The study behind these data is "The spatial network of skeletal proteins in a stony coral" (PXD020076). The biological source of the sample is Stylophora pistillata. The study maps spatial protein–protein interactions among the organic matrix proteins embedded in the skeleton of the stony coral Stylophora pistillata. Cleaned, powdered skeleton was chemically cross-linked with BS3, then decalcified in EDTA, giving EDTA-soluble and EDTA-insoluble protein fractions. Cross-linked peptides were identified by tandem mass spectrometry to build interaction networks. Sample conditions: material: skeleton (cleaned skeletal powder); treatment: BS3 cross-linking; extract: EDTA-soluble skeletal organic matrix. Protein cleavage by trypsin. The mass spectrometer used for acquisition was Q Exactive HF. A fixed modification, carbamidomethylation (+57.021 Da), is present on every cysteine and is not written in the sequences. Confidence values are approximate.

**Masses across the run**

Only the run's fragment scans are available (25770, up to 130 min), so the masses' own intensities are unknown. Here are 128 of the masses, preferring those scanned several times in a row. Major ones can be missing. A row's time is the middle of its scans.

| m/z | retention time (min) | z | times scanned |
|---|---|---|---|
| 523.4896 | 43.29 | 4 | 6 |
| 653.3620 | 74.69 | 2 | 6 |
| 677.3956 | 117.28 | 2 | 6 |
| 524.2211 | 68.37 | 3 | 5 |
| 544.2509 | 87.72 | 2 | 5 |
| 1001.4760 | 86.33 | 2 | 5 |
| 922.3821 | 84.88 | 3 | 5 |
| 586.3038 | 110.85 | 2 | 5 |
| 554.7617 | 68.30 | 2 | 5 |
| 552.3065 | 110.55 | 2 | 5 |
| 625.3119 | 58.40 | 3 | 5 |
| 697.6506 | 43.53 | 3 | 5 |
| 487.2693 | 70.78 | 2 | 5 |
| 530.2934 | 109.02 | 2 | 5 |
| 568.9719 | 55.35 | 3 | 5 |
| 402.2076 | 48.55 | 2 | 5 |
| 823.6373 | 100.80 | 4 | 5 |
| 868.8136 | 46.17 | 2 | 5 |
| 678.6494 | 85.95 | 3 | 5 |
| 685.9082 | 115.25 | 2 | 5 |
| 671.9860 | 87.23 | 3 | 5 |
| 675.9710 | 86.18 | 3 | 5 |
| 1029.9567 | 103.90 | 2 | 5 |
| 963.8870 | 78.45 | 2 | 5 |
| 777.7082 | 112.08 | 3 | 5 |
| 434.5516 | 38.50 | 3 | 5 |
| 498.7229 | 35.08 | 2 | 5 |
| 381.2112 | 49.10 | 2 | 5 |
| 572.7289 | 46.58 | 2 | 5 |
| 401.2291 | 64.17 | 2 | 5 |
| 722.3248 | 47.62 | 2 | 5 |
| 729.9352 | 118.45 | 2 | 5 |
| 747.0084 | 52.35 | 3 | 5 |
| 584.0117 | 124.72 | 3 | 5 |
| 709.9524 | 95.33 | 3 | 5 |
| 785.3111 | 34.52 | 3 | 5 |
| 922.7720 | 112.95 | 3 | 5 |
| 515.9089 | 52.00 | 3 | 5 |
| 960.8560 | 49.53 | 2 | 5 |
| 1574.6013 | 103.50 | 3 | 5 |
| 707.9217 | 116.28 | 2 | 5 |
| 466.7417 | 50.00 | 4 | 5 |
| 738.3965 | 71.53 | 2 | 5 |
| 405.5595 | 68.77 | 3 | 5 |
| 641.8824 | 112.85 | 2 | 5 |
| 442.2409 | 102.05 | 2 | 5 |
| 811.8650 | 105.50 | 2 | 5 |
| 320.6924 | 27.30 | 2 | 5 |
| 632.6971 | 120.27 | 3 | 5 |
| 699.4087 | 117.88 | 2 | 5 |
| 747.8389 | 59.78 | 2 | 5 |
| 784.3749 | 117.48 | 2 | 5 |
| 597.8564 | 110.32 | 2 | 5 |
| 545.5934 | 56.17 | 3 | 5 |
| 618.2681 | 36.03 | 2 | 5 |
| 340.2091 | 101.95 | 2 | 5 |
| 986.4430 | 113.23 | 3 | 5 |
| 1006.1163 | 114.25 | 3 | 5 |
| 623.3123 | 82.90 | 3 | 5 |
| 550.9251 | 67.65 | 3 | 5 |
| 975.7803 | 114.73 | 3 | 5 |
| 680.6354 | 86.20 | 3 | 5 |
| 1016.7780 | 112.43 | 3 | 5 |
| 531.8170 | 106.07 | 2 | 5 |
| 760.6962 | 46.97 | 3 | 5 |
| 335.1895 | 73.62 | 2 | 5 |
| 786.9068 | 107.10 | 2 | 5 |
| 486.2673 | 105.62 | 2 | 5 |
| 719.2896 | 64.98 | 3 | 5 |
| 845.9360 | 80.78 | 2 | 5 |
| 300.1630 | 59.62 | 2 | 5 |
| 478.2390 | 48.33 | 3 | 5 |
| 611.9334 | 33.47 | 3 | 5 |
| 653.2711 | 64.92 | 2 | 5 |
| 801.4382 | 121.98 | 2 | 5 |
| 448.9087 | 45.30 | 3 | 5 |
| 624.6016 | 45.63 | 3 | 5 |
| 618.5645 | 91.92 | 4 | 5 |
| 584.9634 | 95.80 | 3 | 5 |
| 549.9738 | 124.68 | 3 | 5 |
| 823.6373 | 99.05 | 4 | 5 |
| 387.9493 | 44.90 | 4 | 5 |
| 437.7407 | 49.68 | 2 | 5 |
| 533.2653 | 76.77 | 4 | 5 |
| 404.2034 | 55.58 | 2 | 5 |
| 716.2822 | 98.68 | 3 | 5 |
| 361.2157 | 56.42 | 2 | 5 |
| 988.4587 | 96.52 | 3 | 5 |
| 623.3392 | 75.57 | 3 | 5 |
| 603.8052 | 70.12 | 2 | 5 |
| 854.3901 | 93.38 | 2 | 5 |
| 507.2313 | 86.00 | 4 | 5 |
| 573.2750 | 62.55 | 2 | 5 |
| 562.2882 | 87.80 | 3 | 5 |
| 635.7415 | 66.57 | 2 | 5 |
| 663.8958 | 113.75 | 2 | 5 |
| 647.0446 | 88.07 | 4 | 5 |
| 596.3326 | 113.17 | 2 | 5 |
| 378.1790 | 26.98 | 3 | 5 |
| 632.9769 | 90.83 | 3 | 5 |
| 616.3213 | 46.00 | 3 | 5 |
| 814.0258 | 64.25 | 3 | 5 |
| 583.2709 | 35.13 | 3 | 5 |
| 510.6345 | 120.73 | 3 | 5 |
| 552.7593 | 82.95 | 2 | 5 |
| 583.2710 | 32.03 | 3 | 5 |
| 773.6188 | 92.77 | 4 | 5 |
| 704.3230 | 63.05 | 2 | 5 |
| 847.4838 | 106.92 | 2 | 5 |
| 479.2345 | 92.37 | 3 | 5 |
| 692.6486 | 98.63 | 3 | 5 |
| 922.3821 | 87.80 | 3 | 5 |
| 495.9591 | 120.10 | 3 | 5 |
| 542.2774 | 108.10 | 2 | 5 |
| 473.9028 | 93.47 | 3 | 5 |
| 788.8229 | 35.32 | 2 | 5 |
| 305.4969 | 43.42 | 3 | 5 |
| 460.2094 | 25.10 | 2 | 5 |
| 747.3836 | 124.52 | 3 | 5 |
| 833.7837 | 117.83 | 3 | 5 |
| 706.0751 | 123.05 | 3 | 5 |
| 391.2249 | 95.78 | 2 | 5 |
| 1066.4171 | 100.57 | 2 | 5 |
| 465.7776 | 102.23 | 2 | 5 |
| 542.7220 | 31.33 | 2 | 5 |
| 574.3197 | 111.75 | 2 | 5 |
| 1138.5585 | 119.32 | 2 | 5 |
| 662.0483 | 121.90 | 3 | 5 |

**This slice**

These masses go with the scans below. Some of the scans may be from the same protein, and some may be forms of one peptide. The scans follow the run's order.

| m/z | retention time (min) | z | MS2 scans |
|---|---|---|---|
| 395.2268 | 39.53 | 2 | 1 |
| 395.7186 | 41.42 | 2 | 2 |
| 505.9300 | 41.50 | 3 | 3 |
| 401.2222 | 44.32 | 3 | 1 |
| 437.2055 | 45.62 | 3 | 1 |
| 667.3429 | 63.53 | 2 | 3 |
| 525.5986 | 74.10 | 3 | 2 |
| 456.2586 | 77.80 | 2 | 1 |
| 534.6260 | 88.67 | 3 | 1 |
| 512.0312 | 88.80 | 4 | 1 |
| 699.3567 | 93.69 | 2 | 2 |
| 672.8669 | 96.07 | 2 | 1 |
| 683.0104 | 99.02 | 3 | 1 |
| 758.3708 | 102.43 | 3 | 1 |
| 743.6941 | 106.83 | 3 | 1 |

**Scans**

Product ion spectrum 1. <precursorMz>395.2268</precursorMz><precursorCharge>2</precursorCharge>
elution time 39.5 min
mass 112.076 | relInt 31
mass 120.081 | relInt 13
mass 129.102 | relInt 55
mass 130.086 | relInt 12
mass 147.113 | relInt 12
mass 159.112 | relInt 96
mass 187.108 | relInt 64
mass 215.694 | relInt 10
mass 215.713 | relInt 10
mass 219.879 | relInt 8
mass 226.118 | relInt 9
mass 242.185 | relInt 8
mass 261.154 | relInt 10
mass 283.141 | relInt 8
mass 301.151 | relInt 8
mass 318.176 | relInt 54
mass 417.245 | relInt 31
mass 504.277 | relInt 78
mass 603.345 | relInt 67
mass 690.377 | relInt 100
Suggested sequence: VSVSVGNK
Confidence: 99%
From: Protocadherin Fat 4 (FAT4, A0A2B4T2G2)
Identified fragments:
y1 147.113
y2 261.154
y3 318.176
y4 417.245
y5 504.277
y6 603.345
y7 690.377
b2 187.108
y1-18 129.102
y1-17 130.086
y3-17 301.151
a2 159.112

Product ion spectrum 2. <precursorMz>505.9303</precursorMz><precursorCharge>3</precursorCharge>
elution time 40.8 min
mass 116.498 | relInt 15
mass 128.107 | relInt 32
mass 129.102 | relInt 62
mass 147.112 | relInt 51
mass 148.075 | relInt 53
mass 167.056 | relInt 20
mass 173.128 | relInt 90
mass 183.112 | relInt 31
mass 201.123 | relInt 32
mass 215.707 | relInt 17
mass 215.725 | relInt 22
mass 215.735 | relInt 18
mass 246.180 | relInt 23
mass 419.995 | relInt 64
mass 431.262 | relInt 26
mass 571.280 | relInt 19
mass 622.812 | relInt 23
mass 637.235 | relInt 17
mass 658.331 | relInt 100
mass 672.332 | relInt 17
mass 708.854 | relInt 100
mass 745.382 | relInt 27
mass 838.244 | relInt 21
Suggested sequence: VTAIDRDAGAN(deam)GQVK
Confidence: 90%
From: Protocadherin Fat 4 (FAT4, A0A2B4T2G2)
Identified fragments:
y1 147.112
y2 246.180
y4 431.262
y8 745.382
y12^2+ 622.812
y13^2+ 658.331
y14^2+ 708.854
b2 201.123
y1-18 129.102
b2-18 183.112
a2 173.128

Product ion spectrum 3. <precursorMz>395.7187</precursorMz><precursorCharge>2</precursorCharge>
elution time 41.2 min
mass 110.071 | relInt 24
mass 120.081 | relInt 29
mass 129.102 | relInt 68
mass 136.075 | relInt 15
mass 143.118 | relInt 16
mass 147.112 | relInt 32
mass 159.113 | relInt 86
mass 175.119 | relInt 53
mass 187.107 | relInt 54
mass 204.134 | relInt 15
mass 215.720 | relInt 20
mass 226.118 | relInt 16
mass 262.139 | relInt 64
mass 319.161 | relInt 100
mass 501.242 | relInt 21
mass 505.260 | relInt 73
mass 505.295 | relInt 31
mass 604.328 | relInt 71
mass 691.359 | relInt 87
Against scan 1, this peptide measures about 0.98 Da heavier. Shared peaks include scan 1's b2 and y1. Shifted by that mass: that scan's y2 to 262.139, y3 to 319.161, y5 to 505.260, y6 to 604.328, y7 to 691.359.
Suggested sequence: VSVSVGN(deam)K
Confidence: 98%
From: Protocadherin Fat 4 (FAT4, A0A2B4T2G2)
Identified fragments:
y1 147.112
y2 262.139
y3 319.161
y5 505.260
y6 604.328
y7 691.359
b2 187.107
y1-18 129.102
a2 159.113

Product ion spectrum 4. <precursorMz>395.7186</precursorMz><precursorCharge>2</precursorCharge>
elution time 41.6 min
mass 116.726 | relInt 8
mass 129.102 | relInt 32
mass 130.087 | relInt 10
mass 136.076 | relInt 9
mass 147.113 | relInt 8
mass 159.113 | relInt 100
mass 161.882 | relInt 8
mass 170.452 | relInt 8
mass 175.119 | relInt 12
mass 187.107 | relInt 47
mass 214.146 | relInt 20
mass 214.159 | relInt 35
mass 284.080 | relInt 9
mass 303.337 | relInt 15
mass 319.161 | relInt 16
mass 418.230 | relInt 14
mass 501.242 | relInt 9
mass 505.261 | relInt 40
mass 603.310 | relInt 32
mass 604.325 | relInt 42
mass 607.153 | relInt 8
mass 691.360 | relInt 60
Same precursor as scan 3 and at about the same time. Recurring here: scan 3's b2, y1, y3, y5, y6 and y7.
Suggested sequence: VSVSVGN(deam)K
Confidence: 98%
From: Protocadherin Fat 4 (FAT4, A0A2B4T2G2)
Identified fragments:
y1 147.113
y3 319.161
y4 418.230
y5 505.261
y6 604.325
y7 691.360
b2 187.107
y1-18 129.102
y1-17 130.087
a2 159.113

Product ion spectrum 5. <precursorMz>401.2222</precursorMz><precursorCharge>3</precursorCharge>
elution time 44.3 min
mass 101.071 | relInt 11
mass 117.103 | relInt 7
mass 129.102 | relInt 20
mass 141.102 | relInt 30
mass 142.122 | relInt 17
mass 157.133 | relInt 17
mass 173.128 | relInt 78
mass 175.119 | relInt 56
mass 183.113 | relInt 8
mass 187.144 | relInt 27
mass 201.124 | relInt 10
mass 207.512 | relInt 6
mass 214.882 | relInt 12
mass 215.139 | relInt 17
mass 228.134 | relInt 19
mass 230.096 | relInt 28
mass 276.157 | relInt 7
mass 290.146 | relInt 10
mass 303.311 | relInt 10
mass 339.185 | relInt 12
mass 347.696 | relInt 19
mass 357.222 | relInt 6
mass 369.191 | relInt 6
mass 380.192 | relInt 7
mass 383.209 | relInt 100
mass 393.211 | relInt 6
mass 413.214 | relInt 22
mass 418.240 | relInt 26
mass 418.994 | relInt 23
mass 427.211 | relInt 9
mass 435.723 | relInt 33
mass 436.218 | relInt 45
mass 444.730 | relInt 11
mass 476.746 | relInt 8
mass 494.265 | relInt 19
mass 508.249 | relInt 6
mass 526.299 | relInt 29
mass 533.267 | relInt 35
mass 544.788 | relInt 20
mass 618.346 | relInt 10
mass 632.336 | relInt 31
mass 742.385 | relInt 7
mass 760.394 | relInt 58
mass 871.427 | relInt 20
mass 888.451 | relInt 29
Suggested sequence: ITVQQVDKN(deam)R
Confidence: 99%
From: Protocadherin Fat 4 (FAT4, A0A2B4T2G2)
Identified fragments:
y1 175.119
y2 290.146
y3 418.240
y4 533.267
y5 632.336
y6 760.394
y7 888.451
y7^2+ 444.730
y8^2+ 494.265
y9^2+ 544.788
b2 215.139
y6-18 742.385
y7-17 871.427
y7-18^2+ 435.723
y7-17^2+ 436.218
a2 187.144
TV-28 internal 173.128
TV-18 internal 183.113
TV internal 201.124
VQ internal 228.134
immonium Q 101.071

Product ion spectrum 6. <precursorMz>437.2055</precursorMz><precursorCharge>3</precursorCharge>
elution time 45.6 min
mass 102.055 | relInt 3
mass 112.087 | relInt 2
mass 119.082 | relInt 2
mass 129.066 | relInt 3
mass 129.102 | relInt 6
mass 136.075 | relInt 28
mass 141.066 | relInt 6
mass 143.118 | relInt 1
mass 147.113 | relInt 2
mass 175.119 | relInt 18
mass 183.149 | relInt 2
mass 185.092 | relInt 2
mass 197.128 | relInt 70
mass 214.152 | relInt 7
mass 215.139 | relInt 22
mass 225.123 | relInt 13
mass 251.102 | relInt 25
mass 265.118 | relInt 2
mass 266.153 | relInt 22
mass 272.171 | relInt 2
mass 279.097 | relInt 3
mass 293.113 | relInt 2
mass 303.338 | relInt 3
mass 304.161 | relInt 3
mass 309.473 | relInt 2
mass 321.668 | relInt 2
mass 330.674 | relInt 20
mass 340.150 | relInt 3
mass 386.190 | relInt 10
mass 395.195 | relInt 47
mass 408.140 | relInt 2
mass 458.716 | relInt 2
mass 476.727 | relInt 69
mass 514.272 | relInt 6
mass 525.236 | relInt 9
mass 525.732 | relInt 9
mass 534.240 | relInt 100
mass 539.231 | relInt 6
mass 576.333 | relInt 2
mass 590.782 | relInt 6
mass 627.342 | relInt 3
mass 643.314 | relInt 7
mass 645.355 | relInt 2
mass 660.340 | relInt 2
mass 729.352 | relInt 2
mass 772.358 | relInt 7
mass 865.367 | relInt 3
Suggested sequence: ELDYEEARER
Confidence: 99%
From: Protocadherin Fat 4 (FAT4, A0A2B4T2G2)
Identified fragments:
y1 175.119
y2 304.161
y4^2+ 266.153
y5 660.340
y5^2+ 330.674
y6^2+ 395.195
y7^2+ 476.727
y8^2+ 534.240
y9^2+ 590.782
y4-17 514.272
y5-17 643.314
y5-18^2+ 321.668
y6-17 772.358
y6-18^2+ 386.190
y8-18^2+ 525.236
y8-17^2+ 525.732
b2-18 225.123
b3-18 340.150
a1 102.055
a2 215.139
DY-28 internal 251.102
YE-28 internal 265.118
DY internal 279.097
YE internal 293.113
DYE internal 408.140
immonium R-17 112.087
immonium Y 136.075

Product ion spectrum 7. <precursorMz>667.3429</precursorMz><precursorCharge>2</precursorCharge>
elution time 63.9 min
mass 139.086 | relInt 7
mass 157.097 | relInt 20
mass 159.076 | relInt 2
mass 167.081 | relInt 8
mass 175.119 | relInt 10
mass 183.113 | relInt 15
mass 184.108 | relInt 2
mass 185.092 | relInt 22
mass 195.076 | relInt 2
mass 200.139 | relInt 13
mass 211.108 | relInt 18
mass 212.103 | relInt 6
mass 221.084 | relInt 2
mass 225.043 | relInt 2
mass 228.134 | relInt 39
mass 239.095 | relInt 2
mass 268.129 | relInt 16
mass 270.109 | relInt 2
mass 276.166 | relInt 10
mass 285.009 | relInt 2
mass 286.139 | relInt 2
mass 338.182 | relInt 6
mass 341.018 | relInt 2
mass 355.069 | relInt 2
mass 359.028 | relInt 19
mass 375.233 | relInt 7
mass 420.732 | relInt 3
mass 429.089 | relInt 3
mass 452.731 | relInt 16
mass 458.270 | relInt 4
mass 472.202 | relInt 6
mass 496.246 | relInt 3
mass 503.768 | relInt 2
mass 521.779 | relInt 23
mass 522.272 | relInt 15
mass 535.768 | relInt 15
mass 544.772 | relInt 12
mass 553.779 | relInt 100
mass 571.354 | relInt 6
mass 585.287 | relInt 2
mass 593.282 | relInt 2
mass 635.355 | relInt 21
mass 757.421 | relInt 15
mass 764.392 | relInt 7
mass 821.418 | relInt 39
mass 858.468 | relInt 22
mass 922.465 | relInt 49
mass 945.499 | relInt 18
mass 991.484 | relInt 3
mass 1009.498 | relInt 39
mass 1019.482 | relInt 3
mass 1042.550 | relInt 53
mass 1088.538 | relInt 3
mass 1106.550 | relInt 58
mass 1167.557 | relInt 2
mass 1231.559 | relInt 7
Suggested sequence: INPSTGEIM(ox)VTR
Confidence: 99%
From: Protocadherin Fat 4 (FAT4, A0A2B4T2G2)
Identified fragments:
y1 175.119
y2 276.166
y3 375.233
y4 522.272
y5 635.355
y6 764.392
y7 821.418
y8 922.465
y9 1009.498
y10 1106.550
y10^2+ 553.779
b2 228.134
y4-64 458.270
y5-64 571.354
y7-64 757.421
y8-64 858.468
y8-18^2+ 452.731
y9-64 945.499
y9-18 991.484
y10-64 1042.550
y10-18 1088.538
y10-64^2+ 521.779
y10-18^2+ 544.772
b2-17 211.108
a2 200.139
PS-28 internal 157.097
TG internal 159.076
PS-18 internal 167.081
NP-28 internal 184.108
PS internal 185.092
NP internal 212.103
PST-18 internal 268.129
PST internal 286.139
PSTGE internal 472.202
PSTGEI internal 585.287

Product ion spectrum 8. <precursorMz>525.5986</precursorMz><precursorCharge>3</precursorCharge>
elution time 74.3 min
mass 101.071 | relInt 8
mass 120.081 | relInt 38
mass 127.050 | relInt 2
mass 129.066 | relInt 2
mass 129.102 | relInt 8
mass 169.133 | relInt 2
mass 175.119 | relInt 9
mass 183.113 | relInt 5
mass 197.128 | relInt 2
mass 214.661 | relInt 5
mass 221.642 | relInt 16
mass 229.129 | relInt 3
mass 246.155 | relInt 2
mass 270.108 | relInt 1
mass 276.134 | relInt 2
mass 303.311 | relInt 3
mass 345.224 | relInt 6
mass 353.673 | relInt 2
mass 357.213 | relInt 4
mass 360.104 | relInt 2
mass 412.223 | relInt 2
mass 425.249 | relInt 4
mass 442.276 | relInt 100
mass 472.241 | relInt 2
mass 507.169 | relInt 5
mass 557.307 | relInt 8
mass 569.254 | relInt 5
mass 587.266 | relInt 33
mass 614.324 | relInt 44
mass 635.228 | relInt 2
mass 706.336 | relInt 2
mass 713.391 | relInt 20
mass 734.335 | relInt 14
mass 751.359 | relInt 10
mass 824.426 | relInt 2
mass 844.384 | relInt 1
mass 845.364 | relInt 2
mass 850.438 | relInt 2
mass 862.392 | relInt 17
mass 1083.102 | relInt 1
Suggested sequence: KVEDDFQVGDPVAR
Confidence: 99%
From: Protocadherin Fat 4 (FAT4, A0A2B4T2G2)
Identified fragments:
y1 175.119
y2 246.155
y3 345.224
y4 442.276
y4^2+ 221.642
y5 557.307
y6 614.324
y7 713.391
b3 357.213
b4 472.241
b5 587.266
b6 734.335
b7 862.392
y2-17 229.129
y4-17 425.249
y8-17 824.426
y8-18^2+ 412.223
b5-18 569.254
b7-18 844.384
b7-17 845.364
a6 706.336
PV-28 internal 169.133
PV internal 197.128
GDP internal 270.108
FQ internal 276.134
EDD internal 360.104
EDDF internal 507.169
immonium Q 101.071
immonium F 120.081

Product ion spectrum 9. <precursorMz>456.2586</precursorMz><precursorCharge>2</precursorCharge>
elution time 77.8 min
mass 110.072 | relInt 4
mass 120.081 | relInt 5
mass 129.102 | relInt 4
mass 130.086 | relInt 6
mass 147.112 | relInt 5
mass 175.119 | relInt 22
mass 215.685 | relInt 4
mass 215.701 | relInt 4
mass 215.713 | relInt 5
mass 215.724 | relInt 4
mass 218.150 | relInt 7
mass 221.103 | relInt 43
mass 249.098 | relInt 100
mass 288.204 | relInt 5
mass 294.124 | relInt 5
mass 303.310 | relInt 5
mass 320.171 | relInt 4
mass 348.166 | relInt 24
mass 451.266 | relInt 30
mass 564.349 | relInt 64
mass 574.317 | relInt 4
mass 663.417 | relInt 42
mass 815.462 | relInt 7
Suggested sequence: (pyro)-QHVLYIR
Confidence: 99%
From: Protocadherin Fat 4 (FAT4, A0A2B4T2G2)
Identified fragments:
y1 175.119
y2 288.204
y3 451.266
y4 564.349
y5 663.417
b2 249.098
b3 348.166
a2 221.103
a3 320.171
immonium H 110.072

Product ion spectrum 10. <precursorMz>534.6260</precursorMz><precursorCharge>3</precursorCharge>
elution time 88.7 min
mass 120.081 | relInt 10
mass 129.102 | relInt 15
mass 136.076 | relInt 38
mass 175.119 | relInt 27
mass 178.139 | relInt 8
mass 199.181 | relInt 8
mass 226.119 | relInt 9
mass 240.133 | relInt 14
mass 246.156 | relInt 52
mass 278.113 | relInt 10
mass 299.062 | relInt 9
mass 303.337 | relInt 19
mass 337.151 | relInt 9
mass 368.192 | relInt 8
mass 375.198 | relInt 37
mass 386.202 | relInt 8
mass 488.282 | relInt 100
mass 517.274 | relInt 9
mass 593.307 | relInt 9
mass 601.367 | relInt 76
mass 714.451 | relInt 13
Suggested sequence: EKQPQYNLLIEAR
Confidence: 99%
From: Protocadherin Fat 4 (FAT4, A0A2B4T2G2)
Identified fragments:
y1 175.119
y2 246.156
y3 375.198
y4 488.282
y5 601.367
y6 714.451
b3 386.202
b2-18 240.133
b3-18 368.192
b5-18 593.307
QP internal 226.119
YN internal 278.113
immonium Y 136.076

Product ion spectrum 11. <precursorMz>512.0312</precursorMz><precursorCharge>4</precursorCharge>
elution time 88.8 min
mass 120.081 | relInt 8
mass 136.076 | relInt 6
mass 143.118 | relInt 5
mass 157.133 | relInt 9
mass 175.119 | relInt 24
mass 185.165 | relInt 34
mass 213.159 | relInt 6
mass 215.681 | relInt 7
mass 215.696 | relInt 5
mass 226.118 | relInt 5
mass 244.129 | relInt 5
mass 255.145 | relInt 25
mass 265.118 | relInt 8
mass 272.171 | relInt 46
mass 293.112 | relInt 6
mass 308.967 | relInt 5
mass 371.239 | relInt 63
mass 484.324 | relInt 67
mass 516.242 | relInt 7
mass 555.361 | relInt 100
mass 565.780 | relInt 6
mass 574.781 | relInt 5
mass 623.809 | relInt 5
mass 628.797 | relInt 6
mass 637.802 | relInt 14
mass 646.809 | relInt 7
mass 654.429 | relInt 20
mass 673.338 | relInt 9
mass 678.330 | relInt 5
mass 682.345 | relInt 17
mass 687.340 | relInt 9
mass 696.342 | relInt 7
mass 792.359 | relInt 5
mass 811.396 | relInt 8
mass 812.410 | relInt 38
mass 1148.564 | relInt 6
Suggested sequence: EYVREDKEVGSVVAIVPR
Confidence: 99%
From: Protocadherin Fat 4 (FAT4, A0A2B4T2G2)
Identified fragments:
y1 175.119
y2 272.171
y3 371.239
y4 484.324
y5 555.361
y6 654.429
b2 293.112
b9 1148.564
b9^2+ 574.781
b11^2+ 646.809
b12^2+ 696.342
y2-17 255.145
b8-18^2+ 516.242
b9-18^2+ 565.780
b11-18^2+ 637.802
b12-18^2+ 687.340
a2 265.118
IV-28 internal 185.165
IV internal 213.159
DK internal 244.129
immonium Y 136.076

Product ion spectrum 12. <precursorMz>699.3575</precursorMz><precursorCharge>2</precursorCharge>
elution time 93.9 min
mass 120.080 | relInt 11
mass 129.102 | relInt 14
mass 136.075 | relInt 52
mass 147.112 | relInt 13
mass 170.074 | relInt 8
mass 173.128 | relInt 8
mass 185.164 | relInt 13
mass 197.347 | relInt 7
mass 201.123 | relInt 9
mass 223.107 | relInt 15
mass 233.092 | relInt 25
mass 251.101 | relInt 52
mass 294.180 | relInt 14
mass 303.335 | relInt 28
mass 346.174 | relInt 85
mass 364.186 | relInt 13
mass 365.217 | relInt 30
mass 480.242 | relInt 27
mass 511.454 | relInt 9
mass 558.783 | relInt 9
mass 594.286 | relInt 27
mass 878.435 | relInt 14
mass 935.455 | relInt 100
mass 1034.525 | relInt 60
Suggested sequence: YSIVGGNINN(deam)AFK
Confidence: 85%
Alternative assignments: YSIVGGN(deam)INNAFK 5%
Same sequence; the site is what is uncertain.
From: Protocadherin Fat 4 (FAT4, A0A2B4T2G2)
Identified fragments, taking the likeliest candidate:
y1 147.112
y2 294.180
y3 365.217
y4 480.242
y5 594.286
y8 878.435
y9 935.455
y10 1034.525
b2 251.101
b3 364.186
y1-18 129.102
b2-18 233.092
b3-18 346.174
a2 223.107
SI-28 internal 173.128
SI internal 201.123
immonium F 120.080
immonium Y 136.075

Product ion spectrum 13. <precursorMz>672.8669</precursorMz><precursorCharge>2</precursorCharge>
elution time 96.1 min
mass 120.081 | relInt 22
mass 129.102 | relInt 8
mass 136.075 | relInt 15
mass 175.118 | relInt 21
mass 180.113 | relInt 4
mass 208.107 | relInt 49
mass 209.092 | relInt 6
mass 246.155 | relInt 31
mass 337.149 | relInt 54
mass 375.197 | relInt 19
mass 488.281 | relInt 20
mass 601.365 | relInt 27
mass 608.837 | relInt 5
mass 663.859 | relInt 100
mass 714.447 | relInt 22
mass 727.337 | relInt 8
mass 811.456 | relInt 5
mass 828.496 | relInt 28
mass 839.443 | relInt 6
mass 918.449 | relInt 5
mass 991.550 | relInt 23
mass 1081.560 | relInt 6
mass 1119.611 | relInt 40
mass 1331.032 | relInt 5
Against scan 10, the neutral mass is about 257.14 Da lighter. The peaks in common include that scan's y1, y2, y3, y4, y5 and y6.
Suggested sequence: QPQYNLLIEAR
Confidence: 99%
From: Protocadherin Fat 4 (FAT4, A0A2B4T2G2)
Identified fragments:
y1 175.118
y2 246.155
y3 375.197
y4 488.281
y5 601.365
y6 714.447
y7 828.496
y8 991.550
y9 1119.611
y10^2+ 608.837
y7-17 811.456
b2-18 208.107
b2-17 209.092
b3-17 337.149
b6-17 727.337
b7-18 839.443
b9-18 1081.560
parent-18^2+ 663.859
immonium Y 136.075

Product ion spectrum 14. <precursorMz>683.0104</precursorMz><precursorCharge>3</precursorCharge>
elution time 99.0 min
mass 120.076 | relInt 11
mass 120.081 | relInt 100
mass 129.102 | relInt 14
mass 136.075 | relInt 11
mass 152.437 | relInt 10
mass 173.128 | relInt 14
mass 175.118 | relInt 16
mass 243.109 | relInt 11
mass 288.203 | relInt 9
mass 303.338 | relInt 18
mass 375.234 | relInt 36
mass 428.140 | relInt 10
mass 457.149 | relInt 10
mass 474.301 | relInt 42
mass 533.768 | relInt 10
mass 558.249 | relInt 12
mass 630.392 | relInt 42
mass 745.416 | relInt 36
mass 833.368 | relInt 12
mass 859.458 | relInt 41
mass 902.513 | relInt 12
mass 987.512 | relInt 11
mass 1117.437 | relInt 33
Suggested sequence: LSGDNAFQINQNN(deam)GVVSLR
Confidence: 99%
From: Protocadherin Fat 4 (FAT4, A0A2B4T2G2)
Identified fragments:
y1 175.118
y2 288.203
y3 375.234
y4 474.301
y6 630.392
y7 745.416
y8 859.458
y9 987.512
b6 558.249
b8 833.368
a2 173.128
NQ internal 243.109
immonium F 120.081

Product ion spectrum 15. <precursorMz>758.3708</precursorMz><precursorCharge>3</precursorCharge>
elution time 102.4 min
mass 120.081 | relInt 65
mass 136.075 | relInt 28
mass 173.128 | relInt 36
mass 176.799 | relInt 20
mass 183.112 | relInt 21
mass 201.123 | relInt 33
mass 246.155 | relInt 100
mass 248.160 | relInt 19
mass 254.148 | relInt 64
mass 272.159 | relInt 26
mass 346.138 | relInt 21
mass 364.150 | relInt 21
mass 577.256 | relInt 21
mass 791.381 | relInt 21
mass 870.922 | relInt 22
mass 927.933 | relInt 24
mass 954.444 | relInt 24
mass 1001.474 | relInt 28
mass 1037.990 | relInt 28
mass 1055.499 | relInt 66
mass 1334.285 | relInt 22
Suggested sequence: LSAFDGDVGDKITYTLSEN(deam)AR
Confidence: 90%
From: Protocadherin Fat 4 (FAT4, A0A2B4T2G2)
Identified fragments:
y2 246.155
y5 577.256
y7 791.381
y8 954.444
y9 1055.499
y17^2+ 927.933
y18^2+ 1001.474
b2 201.123
b3 272.159
b2-18 183.112
b3-18 254.148
a2 173.128
immonium F 120.081
immonium Y 136.075

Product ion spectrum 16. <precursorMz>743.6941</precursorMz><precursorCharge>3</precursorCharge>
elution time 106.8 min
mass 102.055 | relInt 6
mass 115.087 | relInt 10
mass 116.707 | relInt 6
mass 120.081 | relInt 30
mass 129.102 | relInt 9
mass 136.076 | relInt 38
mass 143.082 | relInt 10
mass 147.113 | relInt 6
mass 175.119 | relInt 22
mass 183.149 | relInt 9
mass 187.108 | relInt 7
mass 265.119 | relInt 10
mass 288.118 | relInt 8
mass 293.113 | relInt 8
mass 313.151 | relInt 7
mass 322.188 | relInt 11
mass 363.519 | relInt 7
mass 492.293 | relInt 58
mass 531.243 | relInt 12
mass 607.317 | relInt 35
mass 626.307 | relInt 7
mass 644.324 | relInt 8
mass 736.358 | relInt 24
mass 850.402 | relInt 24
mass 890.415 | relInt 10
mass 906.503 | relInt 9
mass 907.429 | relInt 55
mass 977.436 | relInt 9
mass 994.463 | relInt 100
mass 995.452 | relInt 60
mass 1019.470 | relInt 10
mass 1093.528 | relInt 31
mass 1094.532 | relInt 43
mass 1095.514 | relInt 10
Suggested sequence: AATSEALTYEVVSGNEDGLFR
Confidence: 99%
From: Protocadherin Fat 4 (FAT4, A0A2B4T2G2)
Identified fragments:
y1 175.119
y2 322.188
y4 492.293
y5 607.317
y6 736.358
y7 850.402
y8 907.429
y9 994.463
y10 1093.528
b2 143.082
b6 531.243
b7 644.324
y9-17 977.436
b4-18 313.151
b7-18 626.307
b9-18 890.415
b10-18 1019.470
a2 115.087
VS internal 187.108
TY internal 265.119
SEA internal 288.118
YE internal 293.113
immonium E 102.055
immonium F 120.081
immonium Y 136.076

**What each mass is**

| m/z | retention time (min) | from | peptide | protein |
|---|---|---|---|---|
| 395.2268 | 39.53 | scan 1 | VSVSVGNK | FAT4 |
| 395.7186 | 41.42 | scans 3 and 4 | VSVSVGN(deam)K | FAT4 |
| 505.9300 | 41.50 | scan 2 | VTAIDRDAGAN(deam)GQVK | FAT4 |
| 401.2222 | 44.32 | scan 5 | ITVQQVDKN(deam)R | FAT4 |
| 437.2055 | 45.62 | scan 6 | ELDYEEARER | FAT4 |
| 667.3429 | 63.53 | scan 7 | INPSTGEIM(ox)VTR | FAT4 |
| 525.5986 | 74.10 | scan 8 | KVEDDFQVGDPVAR | FAT4 |
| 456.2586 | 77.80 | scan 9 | (pyro)-QHVLYIR | FAT4 |
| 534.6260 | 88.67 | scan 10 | EKQPQYNLLIEAR | FAT4 |
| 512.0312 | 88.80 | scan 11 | EYVREDKEVGSVVAIVPR | FAT4 |
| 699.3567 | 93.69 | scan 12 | YSIVGGNINN(deam)AFK (site uncertain) | FAT4 |
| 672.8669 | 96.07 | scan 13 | QPQYNLLIEAR | FAT4 |
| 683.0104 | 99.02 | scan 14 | LSGDNAFQINQNN(deam)GVVSLR | FAT4 |
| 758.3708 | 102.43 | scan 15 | LSAFDGDVGDKITYTLSEN(deam)AR | FAT4 |
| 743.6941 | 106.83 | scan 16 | AATSEALTYEVVSGNEDGLFR | FAT4 |

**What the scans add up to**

- Scans 1, 2, 3, 4, 5, 6, 7, 8, 9, 10, 11, 12, 13, 14, 15 and 16: 14 peptides of Protocadherin Fat 4 (FAT4, A0A2B4T2G2). These scans cover residues 396-414, 447-456, 533-545, 1028-1040, 1119-1133, 1266-1273, 1374-1380, 1537-1579, 1622-1656 and 1717-1734 of its 4500 residues.